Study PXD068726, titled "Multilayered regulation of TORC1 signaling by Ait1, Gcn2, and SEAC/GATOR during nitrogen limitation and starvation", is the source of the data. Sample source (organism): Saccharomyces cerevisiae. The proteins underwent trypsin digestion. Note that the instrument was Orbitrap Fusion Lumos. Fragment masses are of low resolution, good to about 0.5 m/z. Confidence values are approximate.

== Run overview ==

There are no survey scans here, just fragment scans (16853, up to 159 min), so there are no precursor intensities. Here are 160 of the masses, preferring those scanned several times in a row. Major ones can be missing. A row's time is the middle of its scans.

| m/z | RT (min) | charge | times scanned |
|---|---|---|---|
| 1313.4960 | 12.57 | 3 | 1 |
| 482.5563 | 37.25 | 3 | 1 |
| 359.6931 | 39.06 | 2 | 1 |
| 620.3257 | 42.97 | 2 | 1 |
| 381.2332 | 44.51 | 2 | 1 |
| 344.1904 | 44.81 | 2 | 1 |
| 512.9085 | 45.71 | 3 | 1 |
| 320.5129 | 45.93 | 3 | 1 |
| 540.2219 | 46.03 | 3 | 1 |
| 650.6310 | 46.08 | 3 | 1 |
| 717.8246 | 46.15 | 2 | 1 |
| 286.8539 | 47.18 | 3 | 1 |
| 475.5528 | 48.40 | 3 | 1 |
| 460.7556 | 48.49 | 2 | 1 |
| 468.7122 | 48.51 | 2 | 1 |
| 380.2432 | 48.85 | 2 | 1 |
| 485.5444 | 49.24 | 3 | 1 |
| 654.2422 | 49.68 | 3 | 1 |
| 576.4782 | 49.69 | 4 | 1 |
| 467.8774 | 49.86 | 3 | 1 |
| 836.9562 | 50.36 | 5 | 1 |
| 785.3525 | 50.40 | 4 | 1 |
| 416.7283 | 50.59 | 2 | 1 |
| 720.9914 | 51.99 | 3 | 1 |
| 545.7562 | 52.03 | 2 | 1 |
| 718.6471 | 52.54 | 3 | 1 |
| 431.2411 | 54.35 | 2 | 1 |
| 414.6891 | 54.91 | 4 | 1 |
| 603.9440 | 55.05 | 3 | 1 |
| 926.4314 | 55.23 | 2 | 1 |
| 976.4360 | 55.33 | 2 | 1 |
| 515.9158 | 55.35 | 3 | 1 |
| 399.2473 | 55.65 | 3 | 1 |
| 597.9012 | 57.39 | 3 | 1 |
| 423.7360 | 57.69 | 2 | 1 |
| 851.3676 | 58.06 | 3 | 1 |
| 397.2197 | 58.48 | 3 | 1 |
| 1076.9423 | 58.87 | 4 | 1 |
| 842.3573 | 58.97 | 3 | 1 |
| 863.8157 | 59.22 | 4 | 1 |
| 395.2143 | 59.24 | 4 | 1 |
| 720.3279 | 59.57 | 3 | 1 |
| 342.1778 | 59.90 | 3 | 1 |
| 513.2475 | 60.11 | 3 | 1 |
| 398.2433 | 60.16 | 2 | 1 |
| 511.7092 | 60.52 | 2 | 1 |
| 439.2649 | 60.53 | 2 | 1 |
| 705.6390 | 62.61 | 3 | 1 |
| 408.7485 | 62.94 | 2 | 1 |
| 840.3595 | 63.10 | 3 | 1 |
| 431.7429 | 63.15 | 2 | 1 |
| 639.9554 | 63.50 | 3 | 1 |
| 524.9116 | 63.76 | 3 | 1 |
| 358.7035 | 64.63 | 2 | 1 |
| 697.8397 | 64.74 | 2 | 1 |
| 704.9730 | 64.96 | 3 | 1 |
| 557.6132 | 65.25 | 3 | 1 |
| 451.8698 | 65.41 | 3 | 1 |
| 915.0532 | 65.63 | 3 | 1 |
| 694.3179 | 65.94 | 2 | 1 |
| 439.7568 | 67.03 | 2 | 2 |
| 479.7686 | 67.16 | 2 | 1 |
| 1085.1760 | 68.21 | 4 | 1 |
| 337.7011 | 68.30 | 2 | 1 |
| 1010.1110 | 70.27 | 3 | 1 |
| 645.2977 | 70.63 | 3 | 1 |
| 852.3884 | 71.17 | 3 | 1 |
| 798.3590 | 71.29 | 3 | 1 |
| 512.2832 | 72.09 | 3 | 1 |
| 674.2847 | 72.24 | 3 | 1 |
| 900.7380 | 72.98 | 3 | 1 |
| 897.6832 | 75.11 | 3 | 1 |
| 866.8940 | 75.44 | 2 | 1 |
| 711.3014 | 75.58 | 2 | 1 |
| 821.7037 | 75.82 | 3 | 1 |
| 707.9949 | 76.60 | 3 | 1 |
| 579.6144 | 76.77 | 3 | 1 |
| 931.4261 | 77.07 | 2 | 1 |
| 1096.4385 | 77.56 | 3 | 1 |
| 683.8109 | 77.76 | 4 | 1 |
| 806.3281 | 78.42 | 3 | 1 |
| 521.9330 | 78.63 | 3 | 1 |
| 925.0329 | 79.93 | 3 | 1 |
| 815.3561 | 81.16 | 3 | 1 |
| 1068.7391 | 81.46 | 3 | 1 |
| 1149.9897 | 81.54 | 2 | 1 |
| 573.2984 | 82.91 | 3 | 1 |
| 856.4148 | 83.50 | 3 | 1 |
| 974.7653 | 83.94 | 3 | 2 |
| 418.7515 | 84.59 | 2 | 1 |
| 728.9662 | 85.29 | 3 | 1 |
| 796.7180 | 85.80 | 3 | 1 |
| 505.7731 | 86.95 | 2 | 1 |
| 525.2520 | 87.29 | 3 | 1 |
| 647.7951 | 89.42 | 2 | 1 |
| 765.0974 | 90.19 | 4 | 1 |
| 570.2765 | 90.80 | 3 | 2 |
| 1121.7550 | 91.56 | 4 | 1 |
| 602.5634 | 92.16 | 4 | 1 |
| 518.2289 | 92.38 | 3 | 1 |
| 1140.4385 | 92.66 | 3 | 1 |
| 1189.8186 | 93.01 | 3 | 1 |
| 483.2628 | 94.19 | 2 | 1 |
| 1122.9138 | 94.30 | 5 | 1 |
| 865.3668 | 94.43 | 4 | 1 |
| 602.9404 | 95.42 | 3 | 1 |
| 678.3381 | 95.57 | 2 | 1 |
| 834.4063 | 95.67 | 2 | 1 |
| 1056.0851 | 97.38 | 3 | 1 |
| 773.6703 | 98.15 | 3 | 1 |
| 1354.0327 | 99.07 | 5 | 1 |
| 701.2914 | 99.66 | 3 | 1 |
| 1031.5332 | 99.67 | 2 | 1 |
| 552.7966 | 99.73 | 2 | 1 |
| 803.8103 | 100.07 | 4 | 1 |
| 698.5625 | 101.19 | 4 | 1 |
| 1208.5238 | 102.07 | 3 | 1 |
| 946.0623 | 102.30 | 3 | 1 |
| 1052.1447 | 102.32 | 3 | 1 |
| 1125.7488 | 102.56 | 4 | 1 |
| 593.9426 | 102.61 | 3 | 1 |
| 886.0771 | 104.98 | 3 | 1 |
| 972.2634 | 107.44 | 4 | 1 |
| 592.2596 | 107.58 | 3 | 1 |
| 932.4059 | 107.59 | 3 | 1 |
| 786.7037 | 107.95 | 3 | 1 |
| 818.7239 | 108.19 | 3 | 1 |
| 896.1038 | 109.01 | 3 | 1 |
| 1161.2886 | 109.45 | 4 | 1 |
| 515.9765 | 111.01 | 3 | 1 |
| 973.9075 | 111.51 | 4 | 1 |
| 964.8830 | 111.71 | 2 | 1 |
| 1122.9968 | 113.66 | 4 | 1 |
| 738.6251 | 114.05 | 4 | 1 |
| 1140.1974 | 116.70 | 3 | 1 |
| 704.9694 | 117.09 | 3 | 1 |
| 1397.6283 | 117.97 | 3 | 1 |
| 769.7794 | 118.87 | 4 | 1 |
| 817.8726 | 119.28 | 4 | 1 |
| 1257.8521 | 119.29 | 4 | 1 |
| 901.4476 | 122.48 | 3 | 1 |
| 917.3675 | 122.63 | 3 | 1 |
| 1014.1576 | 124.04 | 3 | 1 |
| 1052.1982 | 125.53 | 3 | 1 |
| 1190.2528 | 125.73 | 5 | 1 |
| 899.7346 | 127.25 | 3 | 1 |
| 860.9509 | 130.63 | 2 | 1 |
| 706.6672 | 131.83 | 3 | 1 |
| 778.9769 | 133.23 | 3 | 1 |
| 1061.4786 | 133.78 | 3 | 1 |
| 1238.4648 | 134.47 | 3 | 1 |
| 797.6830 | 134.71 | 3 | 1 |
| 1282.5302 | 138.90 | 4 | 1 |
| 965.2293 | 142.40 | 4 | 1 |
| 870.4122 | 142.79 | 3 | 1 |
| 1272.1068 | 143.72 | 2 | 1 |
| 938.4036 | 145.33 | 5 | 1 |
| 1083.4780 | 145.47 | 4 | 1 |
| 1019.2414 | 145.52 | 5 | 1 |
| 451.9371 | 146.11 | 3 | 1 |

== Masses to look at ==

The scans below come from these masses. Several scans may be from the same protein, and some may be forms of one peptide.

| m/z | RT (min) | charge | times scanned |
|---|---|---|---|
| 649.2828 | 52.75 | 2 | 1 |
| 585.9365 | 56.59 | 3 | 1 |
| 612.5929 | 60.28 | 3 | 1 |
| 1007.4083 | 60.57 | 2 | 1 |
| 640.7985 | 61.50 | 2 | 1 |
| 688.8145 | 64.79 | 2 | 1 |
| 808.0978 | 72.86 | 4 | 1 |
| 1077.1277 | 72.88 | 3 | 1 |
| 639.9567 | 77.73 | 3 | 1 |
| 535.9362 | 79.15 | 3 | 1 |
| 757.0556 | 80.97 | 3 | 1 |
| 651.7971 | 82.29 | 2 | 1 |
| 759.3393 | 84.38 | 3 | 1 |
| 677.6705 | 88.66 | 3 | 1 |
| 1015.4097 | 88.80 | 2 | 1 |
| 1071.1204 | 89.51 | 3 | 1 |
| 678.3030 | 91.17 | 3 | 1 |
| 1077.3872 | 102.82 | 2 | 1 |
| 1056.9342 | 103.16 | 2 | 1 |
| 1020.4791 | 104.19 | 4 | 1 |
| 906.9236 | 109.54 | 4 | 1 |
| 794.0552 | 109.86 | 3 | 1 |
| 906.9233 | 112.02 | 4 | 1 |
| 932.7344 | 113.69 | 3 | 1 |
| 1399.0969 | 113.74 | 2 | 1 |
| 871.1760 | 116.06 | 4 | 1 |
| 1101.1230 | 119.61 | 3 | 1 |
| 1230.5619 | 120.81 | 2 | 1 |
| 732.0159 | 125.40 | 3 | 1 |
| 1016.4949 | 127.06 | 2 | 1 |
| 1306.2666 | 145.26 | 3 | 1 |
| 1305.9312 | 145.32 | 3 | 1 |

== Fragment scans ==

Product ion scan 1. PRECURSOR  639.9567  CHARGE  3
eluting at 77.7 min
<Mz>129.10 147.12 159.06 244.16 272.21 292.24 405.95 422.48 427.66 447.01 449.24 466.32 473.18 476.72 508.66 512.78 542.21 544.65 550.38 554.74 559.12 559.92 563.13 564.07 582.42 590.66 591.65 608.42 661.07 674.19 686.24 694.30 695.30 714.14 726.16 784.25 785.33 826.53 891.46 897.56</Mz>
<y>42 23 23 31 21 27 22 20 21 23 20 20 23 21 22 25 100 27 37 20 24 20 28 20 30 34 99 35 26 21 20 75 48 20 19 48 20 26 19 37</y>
Peak labels:
- 147.12: y1 +K
- 449.24: y4 +NTS
- 694.30: y6 +MN
- 244.16: b2 +RS
- 784.25: b6
- 129.10: a1 or y1-H2O
- 686.24: b6-H3PO4 or b12-H3PO4 2+
- 785.33: b6 iso1
Ranked matches:
1. RST[+79.9663]TEELNNVMNNTSK 0.35
2. RSTT[+79.9663]EELNNVMNNTSK 0.35
3. RS[+79.9663]TTEELNNVMNNTSK 0.20
Localization is not certain.
From: Altered inheritance of mitochondria protein 21 (AIM21, P40563)

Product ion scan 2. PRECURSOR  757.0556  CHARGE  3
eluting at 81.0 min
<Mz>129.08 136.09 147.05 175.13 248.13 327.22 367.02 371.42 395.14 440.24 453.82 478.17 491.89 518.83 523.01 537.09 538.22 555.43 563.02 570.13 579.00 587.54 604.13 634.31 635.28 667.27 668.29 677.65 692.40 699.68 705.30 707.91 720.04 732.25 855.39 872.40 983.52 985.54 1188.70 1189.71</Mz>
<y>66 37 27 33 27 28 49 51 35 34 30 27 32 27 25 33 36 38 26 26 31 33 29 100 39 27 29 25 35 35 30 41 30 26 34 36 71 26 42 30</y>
Peak labels:
- 175.13: y1 +R
- 538.22: y4 +S[+79.9663]PV
- 635.28: y5 +P
- 732.25: y6 +P
- 707.91: y12 2+
- 855.39: b7
- 983.52: b8 +K
- 440.24: y4-H3PO4
- 634.31: y6-H3PO4
- 371.42: y3 or b6 2+
Ranked matches:
1. NIERDNLKPTENLPPS[+79.9663]PVR 0.90
From: CDC5 pindle pole body anchor protein 1 (CSA1, Q06616)

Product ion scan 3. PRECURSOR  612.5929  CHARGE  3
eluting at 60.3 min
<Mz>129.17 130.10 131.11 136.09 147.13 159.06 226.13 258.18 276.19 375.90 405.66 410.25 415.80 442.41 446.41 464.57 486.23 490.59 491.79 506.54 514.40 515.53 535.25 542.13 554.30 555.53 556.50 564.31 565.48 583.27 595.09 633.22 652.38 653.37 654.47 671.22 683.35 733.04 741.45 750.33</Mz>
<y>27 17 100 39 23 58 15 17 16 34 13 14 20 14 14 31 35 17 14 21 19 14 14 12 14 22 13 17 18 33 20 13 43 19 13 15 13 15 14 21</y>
Peak labels:
- 147.13: y1 +K
- 276.19: y2 +E
- 486.23: y4 +PL
- 750.33: y6 +PS[+79.9663]
- 375.90: y6 2+
- 159.06: b2 +SA
- 258.18: y2-H2O
- 652.38: y6-H3PO4
- 131.11: a2
- 583.27: b11-H2O 2+ or y15 3+
Ranked matches:
1. SASDNKTS[+79.9663]TNPS[+79.9663]PLEK 0.35
2. SASDNKT[+79.9663]STNPS[+79.9663]PLEK 0.20
3. SASDNKTST[+79.9663]NPS[+79.9663]PLEK 0.15
4. SAS[+79.9663]DNKTSTNPS[+79.9663]PLEK 0.15
Localization is not certain.
From: Altered inheritance of mitochondria protein 21 (AIM21, P40563)

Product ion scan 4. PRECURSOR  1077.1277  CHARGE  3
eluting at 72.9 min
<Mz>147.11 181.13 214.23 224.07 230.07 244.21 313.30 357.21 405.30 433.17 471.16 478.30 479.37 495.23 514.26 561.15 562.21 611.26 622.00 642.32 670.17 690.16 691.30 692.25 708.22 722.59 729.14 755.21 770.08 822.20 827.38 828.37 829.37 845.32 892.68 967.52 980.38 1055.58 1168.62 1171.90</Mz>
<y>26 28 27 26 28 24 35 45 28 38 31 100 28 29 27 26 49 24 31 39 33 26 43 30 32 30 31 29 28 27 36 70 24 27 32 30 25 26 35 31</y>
Peak labels:
- 147.11: y1 +K
- 357.21: y3 +PL
- 611.26: y5 +SS[+79.9663]
- 967.52: y8 +NIE
- 1168.62: y10 +SN
- 313.30: b3 +QLA
- 708.22: b6 +HEE
- 845.32: b7 +H
- 224.07: b2-H2O
- 827.38: b7-H2O
- 1055.58: b9-NH3
- 214.23: a2
Ranked matches:
1. QLAHEEHINNDGDNDDENSNNIESS[+79.9663]PLK as its M+1 isotope 0.75
2. QLAHEEHINNDGDNDDENSNNIES[+79.9663]SPLK as its M+1 isotope 0.15
Localization is not certain.
From: DASH complex subunit ASK1 (ASK1, P35734)

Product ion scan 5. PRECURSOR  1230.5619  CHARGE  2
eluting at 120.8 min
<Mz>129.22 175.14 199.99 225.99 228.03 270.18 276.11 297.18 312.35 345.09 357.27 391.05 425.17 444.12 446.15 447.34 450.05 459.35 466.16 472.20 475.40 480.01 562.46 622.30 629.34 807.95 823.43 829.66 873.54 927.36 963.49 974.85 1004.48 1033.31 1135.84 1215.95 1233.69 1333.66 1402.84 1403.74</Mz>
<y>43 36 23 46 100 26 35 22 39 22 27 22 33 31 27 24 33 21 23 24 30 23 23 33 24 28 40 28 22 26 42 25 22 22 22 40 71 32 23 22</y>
Peak labels:
- 175.14: y1 +R
- 312.35: y2 +H
- 425.17: y3 +I
- 823.43: y7
- 1233.69: y10 +S[+79.9663]NE
- 228.03: b2 +VQ
- 829.66: b7
- 1333.66: y12-H3PO4
- 357.27: b3-H2O
- 444.12: b4-H3PO4
- 199.99: a2
Ranked matches:
1. VQFS[+79.9663]TSVLSTPS[+79.9663]NEGNNLIHR 0.20
2. VQFS[+79.9663]TSVLST[+79.9663]PSNEGNNLIHR 0.15
3. VQFS[+79.9663]TSVLS[+79.9663]TPSNEGNNLIHR 0.10
4. VQFSTSVLS[+79.9663]TPS[+79.9663]NEGNNLIHR 0.05
Localization is not certain.
From: S-methylmethionine permease 1 (MMP1, Q12372), if the peptide is right

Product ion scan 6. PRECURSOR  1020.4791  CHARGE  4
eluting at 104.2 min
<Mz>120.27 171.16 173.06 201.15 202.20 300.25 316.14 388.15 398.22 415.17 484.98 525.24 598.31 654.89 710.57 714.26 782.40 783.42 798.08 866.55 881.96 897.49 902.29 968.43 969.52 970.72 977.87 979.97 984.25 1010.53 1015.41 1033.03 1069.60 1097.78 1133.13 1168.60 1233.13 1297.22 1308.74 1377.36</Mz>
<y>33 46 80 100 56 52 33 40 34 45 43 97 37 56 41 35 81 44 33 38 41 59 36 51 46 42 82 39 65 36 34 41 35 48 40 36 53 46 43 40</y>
Peak labels:
- 388.15: y3 +VNR
- 525.24: y4 +H
- 782.40: y7 +SAV
- 897.49: y8 +D
- 968.43: y9 +A
- 484.98: y9 2+
- 1097.78: y10 +E
- 1308.74: y12 +PN
- 654.89: y12 2+
- 798.08: y15 2+ +DNG
- 201.15: b2 +SL
- 300.25: b3 +V
- 714.26: b7
- 1297.22: y24-H3PO4 2+
- 866.55: b9-H2O
- 173.06: a2
- 120.27: immonium F
- 783.42: y7 iso1
Ranked matches:
1. SLVSNNVGIFPTSAEEASRQS[+79.9663]QTDNGPNEADSAVHVNR as its M+1 isotope 0.30
2. SLVSNNVGIFPTSAEEAS[+79.9663]RQSQTDNGPNEADSAVHVNR as its M+1 isotope 0.25
3. SLVSNNVGIFPTSAEEASRQSQT[+79.9663]DNGPNEADSAVHVNR as its M+1 isotope 0.15
4. SLVSNNVGIFPTS[+79.9663]AEEASRQSQTDNGPNEADSAVHVNR as its M+1 isotope 0.10
Localization is not certain.
From: DASH complex subunit ASK1 (ASK1, P35734), if the peptide is right

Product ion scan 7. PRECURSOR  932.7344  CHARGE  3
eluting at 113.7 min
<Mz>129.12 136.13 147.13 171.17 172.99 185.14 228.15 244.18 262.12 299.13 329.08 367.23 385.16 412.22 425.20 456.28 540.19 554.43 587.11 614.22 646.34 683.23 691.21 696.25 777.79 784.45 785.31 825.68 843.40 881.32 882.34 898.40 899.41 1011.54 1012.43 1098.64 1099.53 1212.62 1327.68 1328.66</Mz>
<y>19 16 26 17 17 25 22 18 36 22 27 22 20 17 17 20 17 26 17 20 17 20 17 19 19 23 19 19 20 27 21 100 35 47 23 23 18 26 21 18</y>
Peak labels:
- 147.13: y1 +K
- 262.12: y2 +D
- 425.20: y3 +Y
- 554.43: y4 +E
- 683.23: y5 +E
- 898.40: y7 +NT
- 1011.54: y8 +I
- 1098.64: y9 +S
- 1212.62: y10 +N
- 1327.68: y11 +D
- 228.15: b3 +GGI
- 329.08: b4 +T
- 129.12: y1-H2O
- 881.32: y7-NH3
- 412.22: b5-H2O
- 244.18: y2-H2O or b6 2+
- 784.45: y6 or b9-H3PO4
- 136.13: immonium Y
- 899.41: y7 iso1
- 1012.43: y8 iso1
- 1099.53: y9 iso1
- 1328.66: y11 iso1
Ranked matches:
1. GGITTGDIS[+79.9663]EEETVDNSINTEEYDK 0.40
2. GGITT[+79.9663]GDISEEETVDNSINTEEYDK 0.25
3. GGITTGDISEEET[+79.9663]VDNSINTEEYDK 0.20
4. GGIT[+79.9663]TGDISEEETVDNSINTEEYDK 0.10
Localization is not certain.
From: Golgin IMH1 (IMH1, Q06704)

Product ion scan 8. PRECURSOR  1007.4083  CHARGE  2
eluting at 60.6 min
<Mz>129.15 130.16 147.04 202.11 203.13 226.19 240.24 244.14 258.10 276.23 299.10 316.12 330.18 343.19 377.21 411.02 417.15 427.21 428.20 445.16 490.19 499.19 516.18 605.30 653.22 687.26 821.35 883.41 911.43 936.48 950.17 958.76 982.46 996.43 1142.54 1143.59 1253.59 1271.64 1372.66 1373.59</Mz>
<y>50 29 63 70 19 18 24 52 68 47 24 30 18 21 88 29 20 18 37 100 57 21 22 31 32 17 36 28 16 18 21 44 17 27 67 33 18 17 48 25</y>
Peak labels:
- 147.04: y1 +K
- 276.23: y2 +E
- 377.21: y3 +T
- 490.19: y4 +L
- 605.30: y5 +D
- 821.35: y7 +SE
- 936.48: y8 +D
- 202.11: b2 +SN
- 316.12: b3 +N
- 445.16: b4 +E
- 911.43: b8
- 129.15: y1-H2O
- 258.10: y2-H2O
- 1142.54: y10-H3PO4
- 1271.64: y11-H3PO4
- 1372.66: y12-H3PO4
- 687.26: y12-H3PO4 2+
- 299.10: b3-NH3
- 427.21: b4-H2O
- 428.20: b4-NH3
- 417.15: a4
- 516.18: a5
- 883.41: a8
- 958.76: prec-H3PO4 2+
- 1143.59: y10-H3PO4 iso1
- 1373.59: y12-H3PO4 iso1
Ranked matches:
1. SNNEVTEHS[+79.9663]DSEDLTEK 0.98
From: Altered inheritance of mitochondria protein 21 (AIM21, P40563)

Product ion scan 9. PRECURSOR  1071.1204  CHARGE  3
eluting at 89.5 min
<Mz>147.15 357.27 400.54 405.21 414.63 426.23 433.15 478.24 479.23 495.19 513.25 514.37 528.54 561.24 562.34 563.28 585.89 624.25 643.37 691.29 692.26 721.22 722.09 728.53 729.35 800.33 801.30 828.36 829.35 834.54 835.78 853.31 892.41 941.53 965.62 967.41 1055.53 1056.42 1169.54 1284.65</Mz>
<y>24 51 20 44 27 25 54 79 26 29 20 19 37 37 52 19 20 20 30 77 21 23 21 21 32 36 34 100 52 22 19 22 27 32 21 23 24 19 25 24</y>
Peak labels:
- 147.15: y1 +K
- 357.27: y3 +PL
- 853.31: y7
- 967.41: y8 +N
- 433.15: b4
- 562.34: b5 +E
- 691.29: b6 +E
- 828.36: b7 +H
- 414.63: b7 2+
- 941.53: b8 +I
- 1055.53: b9 +N
- 528.54: b9 2+
- 1169.54: b10 +N
- 1284.65: b11 +D
- 965.62: b17 2+
- 426.23: y4-H3PO4
- 513.25: y5-H3PO4
- 834.54: b15-H2O 2+
- 405.21: a4
- 563.28: b5 iso1
- 692.26: b6 iso1
- 829.35: b7 iso1
- 1056.42: b9 iso1
Ranked matches:
1. [-17.0265]-QLAHEEHINNDGDNDDENSNNIESS[+79.9663]PLK 0.90
2. [-17.0265]-QLAHEEHINNDGDNDDENSNNIES[+79.9663]SPLK 0.10
Localization is not certain.
From: DASH complex subunit ASK1 (ASK1, P35734)

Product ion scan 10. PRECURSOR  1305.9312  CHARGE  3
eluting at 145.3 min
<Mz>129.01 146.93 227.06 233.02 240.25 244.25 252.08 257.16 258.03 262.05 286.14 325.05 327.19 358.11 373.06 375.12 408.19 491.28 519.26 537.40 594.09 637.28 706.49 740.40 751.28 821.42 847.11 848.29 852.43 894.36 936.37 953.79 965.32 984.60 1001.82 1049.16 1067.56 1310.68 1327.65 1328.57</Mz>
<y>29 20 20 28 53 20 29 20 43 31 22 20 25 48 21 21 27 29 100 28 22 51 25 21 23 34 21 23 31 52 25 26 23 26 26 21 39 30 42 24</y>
Peak labels:
- 146.93: y1 +K
- 262.05: y2 +D
- 637.28: y5 +FVE
- 751.28: y6 +N
- 852.43: y7 +T
- 1067.56: y9 +NT
- 1327.65: y11 +PY
- 258.03: b2 +EK
- 244.25: y2-H2O
- 373.06: y3-H2O
- 936.37: y8-NH3
- 1310.68: y11-NH3
- 240.25: b2-H2O
- 327.19: b3-H3PO4
- 408.19: b3-NH3
- 537.40: b5-H3PO4
- 894.36: b8-H3PO4
- 706.49: b12-H3PO4 2+
- 1328.57: y11 iso1
Ranked matches:
1. EKS[+79.9663]PIPEMPSWFSSTASQQLYNPYNTTNFVEDK 0.75
From: DNA repair protein RAD2 (RAD2, P07276), if the peptide is right

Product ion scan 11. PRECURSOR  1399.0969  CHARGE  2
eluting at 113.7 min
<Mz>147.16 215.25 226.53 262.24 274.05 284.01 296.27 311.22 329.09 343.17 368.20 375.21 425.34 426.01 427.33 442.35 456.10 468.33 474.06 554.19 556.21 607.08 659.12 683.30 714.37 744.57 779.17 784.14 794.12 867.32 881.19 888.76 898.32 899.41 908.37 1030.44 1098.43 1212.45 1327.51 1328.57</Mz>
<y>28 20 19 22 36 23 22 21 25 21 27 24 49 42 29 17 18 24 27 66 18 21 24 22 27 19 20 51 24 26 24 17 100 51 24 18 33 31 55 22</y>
Peak labels:
- 147.16: y1 +K
- 262.24: y2 +D
- 425.34: y3 +Y
- 554.19: y4 +E
- 683.30: y5 +E
- 784.14: y6 +T
- 898.32: y7 +N
- 1098.43: y9 +SI
- 1212.45: y10 +N
- 1327.51: y11 +D
- 329.09: b4
- 311.22: b4-H2O
- 899.41: y7 iso1
- 1328.57: y11 iso1
Ranked matches:
1. GGITTGDIS[+79.9663]EEETVDNSINTEEYDK as its M+1 isotope 0.35
2. GGITTGDISEEET[+79.9663]VDNSINTEEYDK as its M+1 isotope 0.25
3. GGITT[+79.9663]GDISEEETVDNSINTEEYDK as its M+1 isotope 0.20
4. GGIT[+79.9663]TGDISEEETVDNSINTEEYDK as its M+1 isotope 0.05
Localization is not certain.
From: Golgin IMH1 (IMH1, Q06704)

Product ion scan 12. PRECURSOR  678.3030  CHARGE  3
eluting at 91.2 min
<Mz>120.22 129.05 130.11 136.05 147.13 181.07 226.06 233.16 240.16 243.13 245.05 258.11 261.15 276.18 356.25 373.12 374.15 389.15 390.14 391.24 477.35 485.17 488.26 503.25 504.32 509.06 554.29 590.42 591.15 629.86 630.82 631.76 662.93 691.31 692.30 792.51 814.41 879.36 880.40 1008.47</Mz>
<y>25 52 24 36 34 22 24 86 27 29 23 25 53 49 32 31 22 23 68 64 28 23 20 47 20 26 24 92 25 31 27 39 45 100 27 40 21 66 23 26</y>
Peak labels:
- 147.13: y1 +K
- 276.18: y2 +E
- 390.14: y3 +N
- 590.42: y5 +SL
- 691.31: y6 +T
- 792.51: y7 +T
- 1008.47: y9 +ES
- 261.15: b2 +IF
- 389.15: b3 +Q
- 129.05: y1-H2O
- 258.11: y2-H2O
- 373.12: y3-NH3
- 243.13: b2-H2O
- 662.93: b11-H2O 2+
- 233.16: a2
- 485.17: b4-H2O or y4-H2O
- 503.25: y4 or b4
- 879.36: b15 2+ or y8
- 120.22: immonium F
- 692.30: y6 iso1
Ranked matches:
1. IFQNPT[+79.9663]DEESTTSLNEK 0.98
From: Altered inheritance of mitochondria protein 21 (AIM21, P40563)

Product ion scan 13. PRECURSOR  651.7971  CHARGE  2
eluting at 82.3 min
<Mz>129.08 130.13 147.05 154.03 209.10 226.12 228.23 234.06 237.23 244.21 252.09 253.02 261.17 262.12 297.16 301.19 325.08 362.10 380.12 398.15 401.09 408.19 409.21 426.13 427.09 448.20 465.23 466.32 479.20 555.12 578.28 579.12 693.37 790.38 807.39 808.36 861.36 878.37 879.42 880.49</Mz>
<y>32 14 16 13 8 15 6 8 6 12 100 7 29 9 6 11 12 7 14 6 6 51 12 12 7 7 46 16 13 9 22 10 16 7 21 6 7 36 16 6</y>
Peak labels: nothing assigned
Ranked matches: unassigned

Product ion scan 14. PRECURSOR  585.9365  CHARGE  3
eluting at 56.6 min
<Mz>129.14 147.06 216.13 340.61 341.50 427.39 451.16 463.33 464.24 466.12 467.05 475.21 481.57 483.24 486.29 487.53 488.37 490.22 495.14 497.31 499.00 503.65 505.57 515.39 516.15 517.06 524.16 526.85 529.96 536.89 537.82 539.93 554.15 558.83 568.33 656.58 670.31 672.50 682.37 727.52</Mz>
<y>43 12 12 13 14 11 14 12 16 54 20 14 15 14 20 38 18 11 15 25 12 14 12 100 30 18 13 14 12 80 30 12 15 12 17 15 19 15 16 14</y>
Peak labels:
- 147.06: y1 +K
- 486.29: y4 +PLE
- 483.24: y8 2+
- 526.85: y9 2+ +S
- 466.12: y12 3+ +NKT
- 475.21: b5
- 503.65: b10 2+
- 129.14: y1-H2O
Ranked matches:
1. SASDNKTSTNPS[+79.9663]PLEK 0.35
2. SASDNKTST[+79.9663]NPSPLEK 0.20
3. SASDNKTS[+79.9663]TNPSPLEK 0.10
4. S[+79.9663]ASDNKTSTNPSPLEK 0.05
Localization is not certain.
From: Altered inheritance of mitochondria protein 21 (AIM21, P40563), if the peptide is right

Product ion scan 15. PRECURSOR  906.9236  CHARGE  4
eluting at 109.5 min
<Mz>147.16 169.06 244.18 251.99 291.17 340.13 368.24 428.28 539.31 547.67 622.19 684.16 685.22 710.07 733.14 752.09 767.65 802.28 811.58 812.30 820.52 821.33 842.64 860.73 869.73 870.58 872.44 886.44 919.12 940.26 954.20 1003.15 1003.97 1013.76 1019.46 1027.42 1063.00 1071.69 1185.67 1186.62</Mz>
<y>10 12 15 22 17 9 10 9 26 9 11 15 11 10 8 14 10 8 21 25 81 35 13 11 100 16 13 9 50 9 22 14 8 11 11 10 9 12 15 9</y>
Peak labels:
- 147.16: y1 +K
- 291.17: y3 +GS
- 539.31: y5 +TF
- 1013.76: y9
- 1185.67: y11 +N[+0.9840]G
- 244.18: b2 +RS
- 733.14: b13 2+
- 919.12: b17 2+
- 1003.15: b19 2+ +PA
- 340.13: b3-H2O
- 684.16: b13-H3PO4 2+
- 820.52: b16-H3PO4 2+
- 954.20: b19-H3PO4 2+
- 1027.42: b20-H3PO4 2+
- 812.30: b8-H3PO4 or b15 2+
- 869.73: b16 2+ or b17-H3PO4 2+
- 1186.62: y11 iso1
Ranked matches:
1. RSNGQS[+79.9663]LSPVRSDSADVPAFSNSN[+0.9840]GFNNVTFGSK 0.55
2. RSNGQS[+79.9663]LSPVRSDSADVPAFSNSNGFN[+0.9840]NVTFGSK 0.15
3. RSN[+0.9840]GQS[+79.9663]LSPVRSDSADVPAFSNSNGFNNVTFGSK 0.05
From: Nucleoporin NUP53 (NUP53, Q03790), if the peptide is right

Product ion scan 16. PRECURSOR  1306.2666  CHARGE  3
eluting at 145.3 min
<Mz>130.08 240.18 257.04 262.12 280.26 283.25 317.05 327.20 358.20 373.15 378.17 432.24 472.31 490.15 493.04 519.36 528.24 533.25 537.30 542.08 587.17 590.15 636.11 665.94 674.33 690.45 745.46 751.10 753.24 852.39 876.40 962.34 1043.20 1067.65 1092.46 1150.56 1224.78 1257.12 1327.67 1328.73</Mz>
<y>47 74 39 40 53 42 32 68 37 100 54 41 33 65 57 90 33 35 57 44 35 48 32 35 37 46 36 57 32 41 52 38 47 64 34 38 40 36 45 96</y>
Peak labels:
- 262.12: y2 +DK
- 490.15: y4 +VE
- 751.10: y6 +NF
- 852.39: y7 +T
- 1067.65: y9 +NT
- 1327.67: y11 +PY
- 327.20: b3-H3PO4
- 537.30: b5-H3PO4
Ranked matches:
1. EKS[+79.9663]PIPEMPSWFSSTASQQLYNPYNTTNFVEDK as its M+1 isotope 0.80
From: DNA repair protein RAD2 (RAD2, P07276), if the peptide is right

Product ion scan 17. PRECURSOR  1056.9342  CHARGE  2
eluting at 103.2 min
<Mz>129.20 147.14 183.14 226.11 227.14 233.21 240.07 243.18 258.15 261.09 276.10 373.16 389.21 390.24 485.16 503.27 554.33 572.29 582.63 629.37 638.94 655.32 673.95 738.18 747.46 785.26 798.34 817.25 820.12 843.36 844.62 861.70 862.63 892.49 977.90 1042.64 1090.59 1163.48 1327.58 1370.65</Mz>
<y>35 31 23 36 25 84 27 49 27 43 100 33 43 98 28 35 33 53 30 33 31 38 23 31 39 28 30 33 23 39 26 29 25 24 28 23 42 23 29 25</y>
Peak labels:
- 147.14: y1 +K
- 276.10: y2 +E
- 390.24: y3 +N
- 261.09: b2 +IF
- 389.21: b3 +Q
- 258.15: y2-H2O
- 373.16: y3-NH3
- 572.29: y5-H3PO4
- 243.18: b2-H2O
- 798.34: b7-H3PO4
- 233.21: a2
- 485.16: b4-H2O or y4-H2O
- 503.27: y4 or b4
Ranked matches:
1. IFQNPT[+79.9663]DEESTTS[+79.9663]LNEK 0.40
2. IFQNPT[+79.9663]DEESTT[+79.9663]SLNEK 0.15
3. IFQNPT[+79.9663]DEES[+79.9663]TTSLNEK 0.10
4. IFQNPT[+79.9663]DEEST[+79.9663]TSLNEK 0.10
Localization is not certain.
From: Altered inheritance of mitochondria protein 21 (AIM21, P40563), if the peptide is right

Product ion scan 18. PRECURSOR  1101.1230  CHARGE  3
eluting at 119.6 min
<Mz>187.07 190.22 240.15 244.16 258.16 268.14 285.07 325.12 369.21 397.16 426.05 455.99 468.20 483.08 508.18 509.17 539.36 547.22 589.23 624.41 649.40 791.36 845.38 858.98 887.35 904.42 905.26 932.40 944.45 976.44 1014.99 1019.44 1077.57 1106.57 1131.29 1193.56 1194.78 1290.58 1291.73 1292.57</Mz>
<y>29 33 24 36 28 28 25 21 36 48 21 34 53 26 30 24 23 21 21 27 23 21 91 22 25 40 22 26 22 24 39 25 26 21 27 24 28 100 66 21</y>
Peak labels: nothing assigned
Ranked matches: unknown

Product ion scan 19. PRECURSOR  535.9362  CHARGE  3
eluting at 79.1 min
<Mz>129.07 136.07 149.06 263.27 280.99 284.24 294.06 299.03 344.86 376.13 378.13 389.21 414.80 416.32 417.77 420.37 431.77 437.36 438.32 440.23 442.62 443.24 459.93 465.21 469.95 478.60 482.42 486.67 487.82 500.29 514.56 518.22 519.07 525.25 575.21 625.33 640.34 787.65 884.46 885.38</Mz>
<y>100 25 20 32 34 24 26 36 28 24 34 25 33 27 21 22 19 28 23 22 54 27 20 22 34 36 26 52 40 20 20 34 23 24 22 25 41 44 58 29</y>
Peak labels:
- 525.25: y4
- 640.34: y5 +D
- 787.65: y6 +F
- 884.46: y7 +P
- 442.62: y7 2+
- 478.60: y8 2+ +A
- 440.23: b4-H3PO4
- 263.27: y6 3+ or y4 2+
- 885.38: y7 iso1
Ranked matches:
1. LKES[+79.9663]LAPFDNHVR 0.85
From: Inner centromere protein SLI15 (SLI15, P38283)

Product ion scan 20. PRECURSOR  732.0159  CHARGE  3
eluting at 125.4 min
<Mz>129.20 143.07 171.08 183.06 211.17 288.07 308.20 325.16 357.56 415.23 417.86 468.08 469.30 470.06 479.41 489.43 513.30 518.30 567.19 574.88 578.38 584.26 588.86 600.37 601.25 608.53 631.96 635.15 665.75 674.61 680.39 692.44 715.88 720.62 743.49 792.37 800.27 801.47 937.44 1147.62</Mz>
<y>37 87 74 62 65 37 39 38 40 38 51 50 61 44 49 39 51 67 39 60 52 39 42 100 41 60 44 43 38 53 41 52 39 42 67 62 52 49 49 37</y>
Peak labels:
- 600.37: y5
- 574.88: y9 2+
- 171.08: b2 +AV
- 937.44: y8-H3PO4
- 143.07: a2
- 601.25: y5 iso1
Ranked matches:
1. AVNPLVTSS[+79.9663]PIHMS[+79.9663]PLQSR 0.45
2. AVNPLVTS[+79.9663]SPIHMS[+79.9663]PLQSR 0.15
3. AVNPLVT[+79.9663]SSPIHMS[+79.9663]PLQSR 0.15
4. AVNPLVTSS[+79.9663]PIHMSPLQS[+79.9663]R 0.05
Localization is not certain.
From: CDC5 pindle pole body anchor protein 1 (CSA1, Q06616)

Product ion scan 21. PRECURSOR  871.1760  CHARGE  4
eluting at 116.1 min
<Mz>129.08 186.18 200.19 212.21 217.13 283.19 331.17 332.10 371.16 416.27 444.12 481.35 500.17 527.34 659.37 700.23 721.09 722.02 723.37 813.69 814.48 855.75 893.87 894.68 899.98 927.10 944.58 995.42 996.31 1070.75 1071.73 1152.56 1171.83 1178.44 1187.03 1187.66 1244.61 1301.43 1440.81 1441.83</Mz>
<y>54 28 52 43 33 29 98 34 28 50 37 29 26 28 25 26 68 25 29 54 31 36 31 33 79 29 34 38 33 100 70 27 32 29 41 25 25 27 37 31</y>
Peak labels:
- 1070.75: y9
- 1171.83: y10 +T
- 1440.81: y13 +PTA
- 721.09: y13 2+
- 813.69: y15 2+ +GK
- 944.58: y17 2+ +FD
- 995.42: y18 2+ +T
- 1152.56: y21 2+ +SNI
- 899.98: y24 3+ +NLS[+79.9663]
- 217.13: b2 +TD
- 331.17: b3 +N
- 444.12: b4 +I
- 129.08: y1-H2O
- 371.16: y3-H2O
- 1071.73: y9 iso1
- 1441.83: y13 iso1
Ranked matches:
1. TDNIEDPNLS[+79.9663]SNITFDGKPTATPSPFRPLEK 0.40
2. TDNIEDPNLSS[+79.9663]NITFDGKPTATPSPFRPLEK 0.35
3. TDNIEDPNLSSNIT[+79.9663]FDGKPTATPSPFRPLEK 0.10
Localization is not certain.
From: Nucleoporin NUP53 (NUP53, Q03790)

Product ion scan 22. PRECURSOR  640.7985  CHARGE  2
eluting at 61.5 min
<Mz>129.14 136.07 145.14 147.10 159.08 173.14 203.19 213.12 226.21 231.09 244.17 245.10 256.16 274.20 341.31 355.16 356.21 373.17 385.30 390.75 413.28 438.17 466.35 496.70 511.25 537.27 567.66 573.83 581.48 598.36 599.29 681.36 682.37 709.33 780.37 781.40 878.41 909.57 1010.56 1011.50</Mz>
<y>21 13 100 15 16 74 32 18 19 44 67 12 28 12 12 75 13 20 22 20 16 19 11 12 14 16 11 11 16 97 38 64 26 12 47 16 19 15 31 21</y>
Peak labels:
- 147.10: y1 +K
- 244.17: y2 +P
- 373.17: y3 +E
- 598.36: y5 +PQ
- 878.41: y7 +VT[+79.9663]
- 173.14: b2 +TA
- 274.20: b3 +T
- 780.37: b7
- 129.14: y1-H2O
- 226.21: y2-H2O
- 681.36: y6-H3PO4
- 341.31: y6-H3PO4 2+
- 909.57: y8-H3PO4
- 1010.56: y9-H3PO4
- 256.16: b3-H2O
- 385.30: b4-H2O
- 145.14: a2
- 599.29: y5 iso1
- 781.40: b7 iso1
- 1011.50: y9-H3PO4 iso1
Ranked matches:
1. TATEVT[+79.9663]PQEPK 0.99
From: DNA-directed RNA polymerases I and III subunit RPAC2 (RPC19, P28000)

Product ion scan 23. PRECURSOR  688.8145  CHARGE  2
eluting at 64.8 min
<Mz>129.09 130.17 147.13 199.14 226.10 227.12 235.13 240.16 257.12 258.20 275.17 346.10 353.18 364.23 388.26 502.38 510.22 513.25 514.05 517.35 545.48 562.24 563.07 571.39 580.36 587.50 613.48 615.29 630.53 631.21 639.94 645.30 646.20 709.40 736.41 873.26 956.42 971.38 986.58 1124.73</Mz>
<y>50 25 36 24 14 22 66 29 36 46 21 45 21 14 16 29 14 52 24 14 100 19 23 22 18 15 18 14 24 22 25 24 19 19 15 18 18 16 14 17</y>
Peak labels:
- 147.13: y1 +K
- 275.17: y2 +Q
- 388.26: y3 +L
- 517.35: y4 +E
- 235.13: b2 +HP
- 364.23: b3 +E
- 129.09: y1-H2O
- 257.12: y2-H2O
- 258.20: y2-NH3
- 346.10: b3-H2O
- 513.25: b4-H2O
- 971.38: b8-H2O
- 639.94: prec-H3PO4 2+
- 514.05: b4-H2O iso1
Ranked matches:
1. HPES[+79.9663]SLEELQK 0.60
2. HPESS[+79.9663]LEELQK 0.40
Localization is not certain.
From: Altered inheritance of mitochondria protein 21 (AIM21, P40563)

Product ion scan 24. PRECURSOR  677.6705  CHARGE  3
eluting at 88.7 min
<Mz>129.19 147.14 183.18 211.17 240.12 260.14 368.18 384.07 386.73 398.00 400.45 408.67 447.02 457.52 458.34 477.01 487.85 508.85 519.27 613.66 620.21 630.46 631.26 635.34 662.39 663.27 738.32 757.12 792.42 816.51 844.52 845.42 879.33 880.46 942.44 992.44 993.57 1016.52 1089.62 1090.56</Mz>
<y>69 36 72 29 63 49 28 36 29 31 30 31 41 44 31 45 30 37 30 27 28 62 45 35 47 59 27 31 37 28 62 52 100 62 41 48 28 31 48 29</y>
Peak labels:
- 147.14: y1 +K
- 260.14: y2 +I
- 519.27: y5 +SGD
- 792.42: y8 +GSE
- 879.33: y9 +S
- 992.44: y10 +L
- 1089.62: y11 +P
- 942.44: b7
- 620.21: b10 2+ +PLS
- 757.12: b13 2+ +GSE
- 487.85: y10-H2O 2+
- 844.52: b7-H3PO4
- 129.19: a1 or y1-H2O
- 368.18: y7 2+ or b3-H2O
- 880.46: y9 iso1
- 993.57: y10 iso1
- 1090.56: y11 iso1
Ranked matches:
1. RKTS[+79.9663]ELFPLSGSESGDIK 0.70
2. RKT[+79.9663]SELFPLSGSESGDIK 0.25
Localization is not certain.
From: Altered inheritance of mitochondria protein 21 (AIM21, P40563)

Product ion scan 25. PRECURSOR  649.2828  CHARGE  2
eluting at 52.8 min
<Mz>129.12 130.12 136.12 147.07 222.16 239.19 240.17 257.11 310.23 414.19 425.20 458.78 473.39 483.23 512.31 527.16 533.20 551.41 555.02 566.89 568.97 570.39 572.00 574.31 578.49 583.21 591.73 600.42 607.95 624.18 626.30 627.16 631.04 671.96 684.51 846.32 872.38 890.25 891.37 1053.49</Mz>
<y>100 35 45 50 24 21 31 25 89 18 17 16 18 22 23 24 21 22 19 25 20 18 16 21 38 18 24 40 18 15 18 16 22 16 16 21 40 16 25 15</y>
Peak labels:
- 147.07: y1 +K
- 310.23: y2 +Y
- 425.20: y3 +D
- 626.30: y5 +SN
- 257.11: b2 +KQ
- 129.12: y1-H2O
- 239.19: b2-H2O
- 240.17: b2-NH3
- 574.31: b5-H3PO4
- 890.25: b8-H3PO4
- 1053.49: b9-H3PO4
- 527.16: b9-H3PO4 2+
- 600.42: prec-H3PO4 2+
- 136.12: immonium Y
Ranked matches:
1. KQTS[+79.9663]FSNDYK 0.50
2. KQT[+79.9663]SFSNDYK 0.40
3. KQTSFS[+79.9663]NDYK 0.05
Localization is not certain.
From: Inner centromere protein SLI15 (SLI15, P38283)

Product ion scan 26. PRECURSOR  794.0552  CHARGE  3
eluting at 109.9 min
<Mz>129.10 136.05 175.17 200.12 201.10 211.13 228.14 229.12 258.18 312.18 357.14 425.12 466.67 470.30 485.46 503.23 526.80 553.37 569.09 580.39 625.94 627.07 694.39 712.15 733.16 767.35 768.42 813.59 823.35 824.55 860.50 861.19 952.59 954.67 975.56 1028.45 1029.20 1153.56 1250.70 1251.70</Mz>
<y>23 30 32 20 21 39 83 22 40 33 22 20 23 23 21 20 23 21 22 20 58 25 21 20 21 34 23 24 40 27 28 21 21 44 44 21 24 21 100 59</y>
Peak labels:
- 175.17: y1 +R
- 312.18: y2 +H
- 823.35: y7
- 952.59: y8 +E
- 1153.56: y10 +SN
- 1250.70: y11 +P
- 625.94: y11 2+
- 228.14: b2 +VQ
- 767.35: y14-H3PO4 2+
- 860.50: y16-H3PO4 2+
- 954.67: y18-H3PO4 2+
- 211.13: b2-NH3
- 357.14: b3-H2O
- 200.12: a2
- 824.55: y7 iso1
- 1251.70: y11 iso1
Ranked matches:
1. VQFSTSVLST[+79.9663]PSNEGNNLIHR 0.50
2. VQFSTSVLS[+79.9663]TPSNEGNNLIHR 0.35
3. VQFSTS[+79.9663]VLSTPSNEGNNLIHR 0.05
Localization is not certain.
From: S-methylmethionine permease 1 (MMP1, Q12372)

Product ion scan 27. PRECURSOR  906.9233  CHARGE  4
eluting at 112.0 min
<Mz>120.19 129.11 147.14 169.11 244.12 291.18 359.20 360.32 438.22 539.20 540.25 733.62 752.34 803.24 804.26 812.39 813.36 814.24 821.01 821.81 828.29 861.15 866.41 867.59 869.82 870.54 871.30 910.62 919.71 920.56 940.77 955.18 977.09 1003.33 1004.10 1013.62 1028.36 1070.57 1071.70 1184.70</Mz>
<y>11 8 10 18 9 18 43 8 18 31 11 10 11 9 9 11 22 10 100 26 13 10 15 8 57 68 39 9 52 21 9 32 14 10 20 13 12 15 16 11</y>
Peak labels:
- 147.14: y1 +K
- 291.18: y3 +GS
- 438.22: y4 +F
- 539.20: y5 +T
- 752.34: y7 +NV
- 866.41: y8 +N
- 1013.62: y9 +F
- 1070.57: y10 +G
- 1184.70: y11 +N
- 733.62: b13 2+
- 812.39: b15 2+ +SA
- 869.82: b16 2+ +D
- 919.71: b17 2+ +V
- 1003.33: b19 2+ +PA
- 813.36: b8-H3PO4
- 821.01: b16-H3PO4 2+
- 870.54: b17-H3PO4 2+
- 1071.70: b21-H3PO4 2+ or y21-H2O 2+
- 120.19: immonium F
- 540.25: y5 iso1
- 814.24: b8-H3PO4 iso1
- 867.59: y8 iso1
Ranked matches:
1. RS[+79.9663]N[+0.9840]GQSLSPVRSDSADVPAFSNSNGFNNVTFGSK 0.85
From: Nucleoporin NUP53 (NUP53, Q03790)

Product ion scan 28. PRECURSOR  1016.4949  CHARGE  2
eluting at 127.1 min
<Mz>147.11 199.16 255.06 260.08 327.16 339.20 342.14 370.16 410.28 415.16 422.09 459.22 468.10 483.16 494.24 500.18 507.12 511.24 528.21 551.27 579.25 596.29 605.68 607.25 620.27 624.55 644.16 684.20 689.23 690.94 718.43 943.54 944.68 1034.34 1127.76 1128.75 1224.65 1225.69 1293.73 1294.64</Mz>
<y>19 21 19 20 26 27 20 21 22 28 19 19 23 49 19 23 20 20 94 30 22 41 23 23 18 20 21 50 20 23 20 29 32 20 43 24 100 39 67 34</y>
Peak labels:
- 147.11: y1 +K
- 260.08: y2 +I
- 718.43: y6
- 943.54: y8 +PQ
- 1127.76: y10 +PS
- 1294.64: y11 +S[+79.9663]
- 415.16: b4
- 528.21: b5 +L
- 1293.73: y12-H3PO4
- 511.24: b5-NH3
- 500.18: a5
- 1128.75: y10 iso1
Ranked matches:
1. ADNNLLPS[+79.9663]PSPQLTEDIK 0.90
2. ADNNLLPSPS[+79.9663]PQLTEDIK 0.10
Localization is not certain.
From: Protein SQS1 (SQS1, P53866)

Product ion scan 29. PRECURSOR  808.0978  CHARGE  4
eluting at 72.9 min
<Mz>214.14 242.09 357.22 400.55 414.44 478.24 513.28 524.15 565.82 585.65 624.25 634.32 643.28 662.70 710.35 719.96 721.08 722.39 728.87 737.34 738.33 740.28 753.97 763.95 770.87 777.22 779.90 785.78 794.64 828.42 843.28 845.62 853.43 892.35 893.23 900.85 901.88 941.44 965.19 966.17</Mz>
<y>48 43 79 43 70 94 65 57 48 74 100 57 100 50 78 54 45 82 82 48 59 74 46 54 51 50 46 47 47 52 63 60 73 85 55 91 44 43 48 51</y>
Peak labels:
- 357.22: y3 +PLK
- 524.15: y4 +S[+79.9663]
- 740.28: y6 +ES
- 853.43: y7 +I
- 242.09: b2 +QL
- 737.34: b13 2+
- 794.64: b14 2+ +N
- 513.28: y5-H3PO4
- 214.14: a2
Ranked matches:
1. QLAHEEHINNDGDNDDENSNNIESS[+79.9663]PLK as its M+1 isotope 0.80
2. QLAHEEHINNDGDNDDENSNNIES[+79.9663]SPLK as its M+1 isotope 0.05
Localization is not certain.
From: DASH complex subunit ASK1 (ASK1, P35734)

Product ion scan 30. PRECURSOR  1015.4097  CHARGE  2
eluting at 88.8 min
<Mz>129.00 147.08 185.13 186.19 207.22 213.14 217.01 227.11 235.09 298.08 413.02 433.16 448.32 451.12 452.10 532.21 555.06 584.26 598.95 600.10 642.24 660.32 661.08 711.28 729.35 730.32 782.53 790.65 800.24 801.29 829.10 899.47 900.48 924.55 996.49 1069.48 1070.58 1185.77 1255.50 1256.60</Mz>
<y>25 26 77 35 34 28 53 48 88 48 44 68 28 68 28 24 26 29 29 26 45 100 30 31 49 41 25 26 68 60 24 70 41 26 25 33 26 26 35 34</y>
Peak labels:
- 147.08: y1 +K
- 448.32: y4 +DEG
- 660.32: y6 +PD
- 584.26: y11 2+
- 790.65: y15 2+
- 235.09: b2 +M[+15.9949]S
- 451.12: b4 +TD
- 129.00: y1-H2O
- 729.35: y7-H3PO4
- 800.24: y8-H3PO4
- 899.47: y9-H3PO4
- 1069.48: y11-H3PO4
- 1255.50: y13-H3PO4
- 217.01: b2-H2O
- 433.16: b4-H2O
- 207.22: a2
- 642.24: y12 2+ or y6-H2O
- 452.10: b4 iso1
- 900.48: y9-H3PO4 iso1
- 1070.58: y11-H3PO4 iso1
- 1256.60: y13-H3PO4 iso1
Ranked matches:
1. M[+15.9949]STDPEADGIVAS[+79.9663]PDDEGK 0.99
From: GRIP domain-containing protein RUD3 (RUD3, Q12234)

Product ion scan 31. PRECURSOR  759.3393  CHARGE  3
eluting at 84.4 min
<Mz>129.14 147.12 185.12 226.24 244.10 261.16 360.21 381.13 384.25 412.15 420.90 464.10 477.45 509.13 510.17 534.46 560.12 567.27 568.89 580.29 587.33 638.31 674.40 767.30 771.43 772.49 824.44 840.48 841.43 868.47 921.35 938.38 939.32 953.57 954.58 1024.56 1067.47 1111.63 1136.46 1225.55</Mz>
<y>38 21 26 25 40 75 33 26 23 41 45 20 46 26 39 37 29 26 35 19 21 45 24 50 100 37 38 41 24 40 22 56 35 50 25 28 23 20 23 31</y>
Peak labels:
- 147.12: y1 +K
- 261.16: y2 +N
- 360.21: y3 +V
- 587.33: y5 +NL
- 674.40: y6 +S
- 771.43: y7 +P
- 244.10: b2 +NE
- 381.13: b3 +H
- 510.17: b4 +E
- 567.27: b5 +G
- 638.31: b6 +A
- 767.30: b7 +E
- 384.25: b7 2+
- 824.44: b8 +G
- 1067.47: b10 +NE
- 534.46: b10 2+
- 1225.55: b12 +SA
- 129.14: y1-H2O
- 840.48: y8-H3PO4
- 420.90: y8-H3PO4 2+
- 953.57: y9-H3PO4
- 477.45: y9-H3PO4 2+
- 1024.56: y10-H3PO4
- 1111.63: y11-H3PO4
- 1136.46: b11-H2O
- 568.89: b11-H2O 2+
- 921.35: b9-NH3 or y8-NH3
- 938.38: b9 or y8
- 772.49: y7 iso1
- 841.43: y8-H3PO4 iso1
- 954.58: y9-H3PO4 iso1
Ranked matches:
1. NEHEGAEGNESAIS[+79.9663]PSNLVNK 0.95
From: Altered inheritance of mitochondria protein 21 (AIM21, P40563)

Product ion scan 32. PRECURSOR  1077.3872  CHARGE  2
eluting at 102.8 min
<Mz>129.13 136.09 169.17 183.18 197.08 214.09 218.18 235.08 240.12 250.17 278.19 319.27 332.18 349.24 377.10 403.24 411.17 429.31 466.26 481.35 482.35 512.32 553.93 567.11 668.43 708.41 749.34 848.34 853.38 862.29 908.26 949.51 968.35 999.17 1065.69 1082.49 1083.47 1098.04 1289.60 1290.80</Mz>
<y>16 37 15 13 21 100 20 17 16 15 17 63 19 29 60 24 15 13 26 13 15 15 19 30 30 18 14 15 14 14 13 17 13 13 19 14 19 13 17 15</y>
Peak labels:
- 218.18: y2 +AK
- 319.27: y3 +T
- 466.26: y4 +F
- 567.11: y5 +T
- 668.43: y6 +T
- 214.09: b2 +VN
- 377.10: b3 +Y
- 129.13: y1-H2O
- 1082.49: y10-H3PO4
- 197.08: b2-NH3
- 349.24: a3
- 136.09: immonium Y
Ranked matches:
1. VNYAES[+79.9663]DDDDS[+79.9663]DTTFTAK 0.90
From: DNA mismatch repair protein MSH6 (MSH6, Q03834)

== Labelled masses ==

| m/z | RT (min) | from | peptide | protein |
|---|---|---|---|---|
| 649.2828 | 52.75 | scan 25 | KQTS[+79.9663]FSNDYK (site uncertain) | SLI15 |
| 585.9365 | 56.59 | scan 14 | SASDNKTSTNPS[+79.9663]PLEK (only a guess) | AIM21, if the peptide is right |
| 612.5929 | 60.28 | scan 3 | SASDNKTS[+79.9663]TNPS[+79.9663]PLEK (site uncertain) | AIM21 |
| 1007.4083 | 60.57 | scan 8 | SNNEVTEHS[+79.9663]DSEDLTEK | AIM21 |
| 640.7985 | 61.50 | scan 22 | TATEVT[+79.9663]PQEPK | RPC19 |
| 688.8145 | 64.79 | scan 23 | HPES[+79.9663]SLEELQK (site uncertain) | AIM21 |
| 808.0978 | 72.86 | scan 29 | QLAHEEHINNDGDNDDENSNNIESS[+79.9663]PLK as its M+1 isotope (site uncertain) | ASK1 |
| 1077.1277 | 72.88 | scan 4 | QLAHEEHINNDGDNDDENSNNIESS[+79.9663]PLK as its M+1 isotope (site uncertain) | ASK1 |
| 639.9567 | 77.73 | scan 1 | RST[+79.9663]TEELNNVMNNTSK (site uncertain) | AIM21 |
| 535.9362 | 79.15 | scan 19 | LKES[+79.9663]LAPFDNHVR | SLI15 |
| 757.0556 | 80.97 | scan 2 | NIERDNLKPTENLPPS[+79.9663]PVR | CSA1 |
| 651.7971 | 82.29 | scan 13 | unknown | - |
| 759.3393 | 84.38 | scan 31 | NEHEGAEGNESAIS[+79.9663]PSNLVNK | AIM21 |
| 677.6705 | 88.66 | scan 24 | RKTS[+79.9663]ELFPLSGSESGDIK (site uncertain) | AIM21 |
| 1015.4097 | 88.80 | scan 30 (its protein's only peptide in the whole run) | M[+15.9949]STDPEADGIVAS[+79.9663]PDDEGK | RUD3 (rests on one peptide) |
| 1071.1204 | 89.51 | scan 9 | [-17.0265]-QLAHEEHINNDGDNDDENSNNIESS[+79.9663]PLK (site uncertain) | ASK1 |
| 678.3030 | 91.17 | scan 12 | IFQNPT[+79.9663]DEESTTSLNEK | AIM21 |
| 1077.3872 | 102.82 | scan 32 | VNYAES[+79.9663]DDDDS[+79.9663]DTTFTAK | MSH6 |
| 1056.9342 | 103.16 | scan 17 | IFQNPT[+79.9663]DEESTTS[+79.9663]LNEK (only a guess) | AIM21, if the peptide is right |
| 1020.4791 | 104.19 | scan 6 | SLVSNNVGIFPTSAEEASRQS[+79.9663]QTDNGPNEADSAVHVNR as its M+1 isotope (only a guess) | ASK1, if the peptide is right |
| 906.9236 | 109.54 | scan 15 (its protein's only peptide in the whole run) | RSNGQS[+79.9663]LSPVRSDSADVPAFSNSN[+0.9840]GFNNVTFGSK (uncertain) | NUP53, if the peptide is right (rests on one peptide) |
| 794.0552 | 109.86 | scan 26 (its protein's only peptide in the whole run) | VQFSTSVLST[+79.9663]PSNEGNNLIHR (site uncertain) | MMP1 (rests on one peptide) |
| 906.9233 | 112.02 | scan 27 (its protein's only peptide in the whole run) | RS[+79.9663]N[+0.9840]GQSLSPVRSDSADVPAFSNSNGFNNVTFGSK | NUP53 (rests on one peptide) |
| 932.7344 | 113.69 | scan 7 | GGITTGDIS[+79.9663]EEETVDNSINTEEYDK (site uncertain) | IMH1 |
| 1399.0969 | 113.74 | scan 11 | GGITTGDIS[+79.9663]EEETVDNSINTEEYDK as its M+1 isotope (site uncertain) | IMH1 |
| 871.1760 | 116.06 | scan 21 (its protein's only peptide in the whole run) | TDNIEDPNLS[+79.9663]SNITFDGKPTATPSPFRPLEK (site uncertain) | NUP53 (rests on one peptide) |
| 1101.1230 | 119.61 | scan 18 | unknown | - |
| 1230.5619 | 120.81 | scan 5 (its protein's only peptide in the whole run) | VQFS[+79.9663]TSVLSTPS[+79.9663]NEGNNLIHR (only a guess) | MMP1, if the peptide is right (rests on one peptide) |
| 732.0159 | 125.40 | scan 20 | AVNPLVTSS[+79.9663]PIHMS[+79.9663]PLQSR (site uncertain) | CSA1 |
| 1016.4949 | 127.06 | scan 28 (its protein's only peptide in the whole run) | ADNNLLPS[+79.9663]PSPQLTEDIK (site uncertain) | SQS1 (rests on one peptide) |
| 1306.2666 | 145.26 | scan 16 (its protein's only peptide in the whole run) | EKS[+79.9663]PIPEMPSWFSSTASQQLYNPYNTTNFVEDK as its M+1 isotope (uncertain) | RAD2, if the peptide is right (rests on one peptide) |
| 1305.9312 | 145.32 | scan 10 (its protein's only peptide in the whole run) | EKS[+79.9663]PIPEMPSWFSSTASQQLYNPYNTTNFVEDK (uncertain) | RAD2, if the peptide is right (rests on one peptide) |

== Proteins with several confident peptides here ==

- Scans 1, 3, 8, 12, 23, 24 and 31: 7 peptides of Altered inheritance of mitochondria protein 21 (AIM21, P40563). These scans cover residues 16-33, 82-97, 138-191, 253-263 and 272-288 of its 679 residues. Scans 14 and 17 may belong here too.
- Scans 2 and 20: 2 peptides of CDC5 pindle pole body anchor protein 1 (CSA1, Q06616). These scans cover residues 143-180 of its 221 residues.
- Scans 19 and 25: 2 peptides of Inner centromere protein SLI15 (SLI15, P38283). These scans cover residues 562-571 and 575-587 of its 698 residues.
- Scans 21 and 27: 2 peptides of Nucleoporin NUP53 (NUP53, Q03790). These scans cover residues 94-127 and 183-213 of its 475 residues. Scan 15 may belong here too.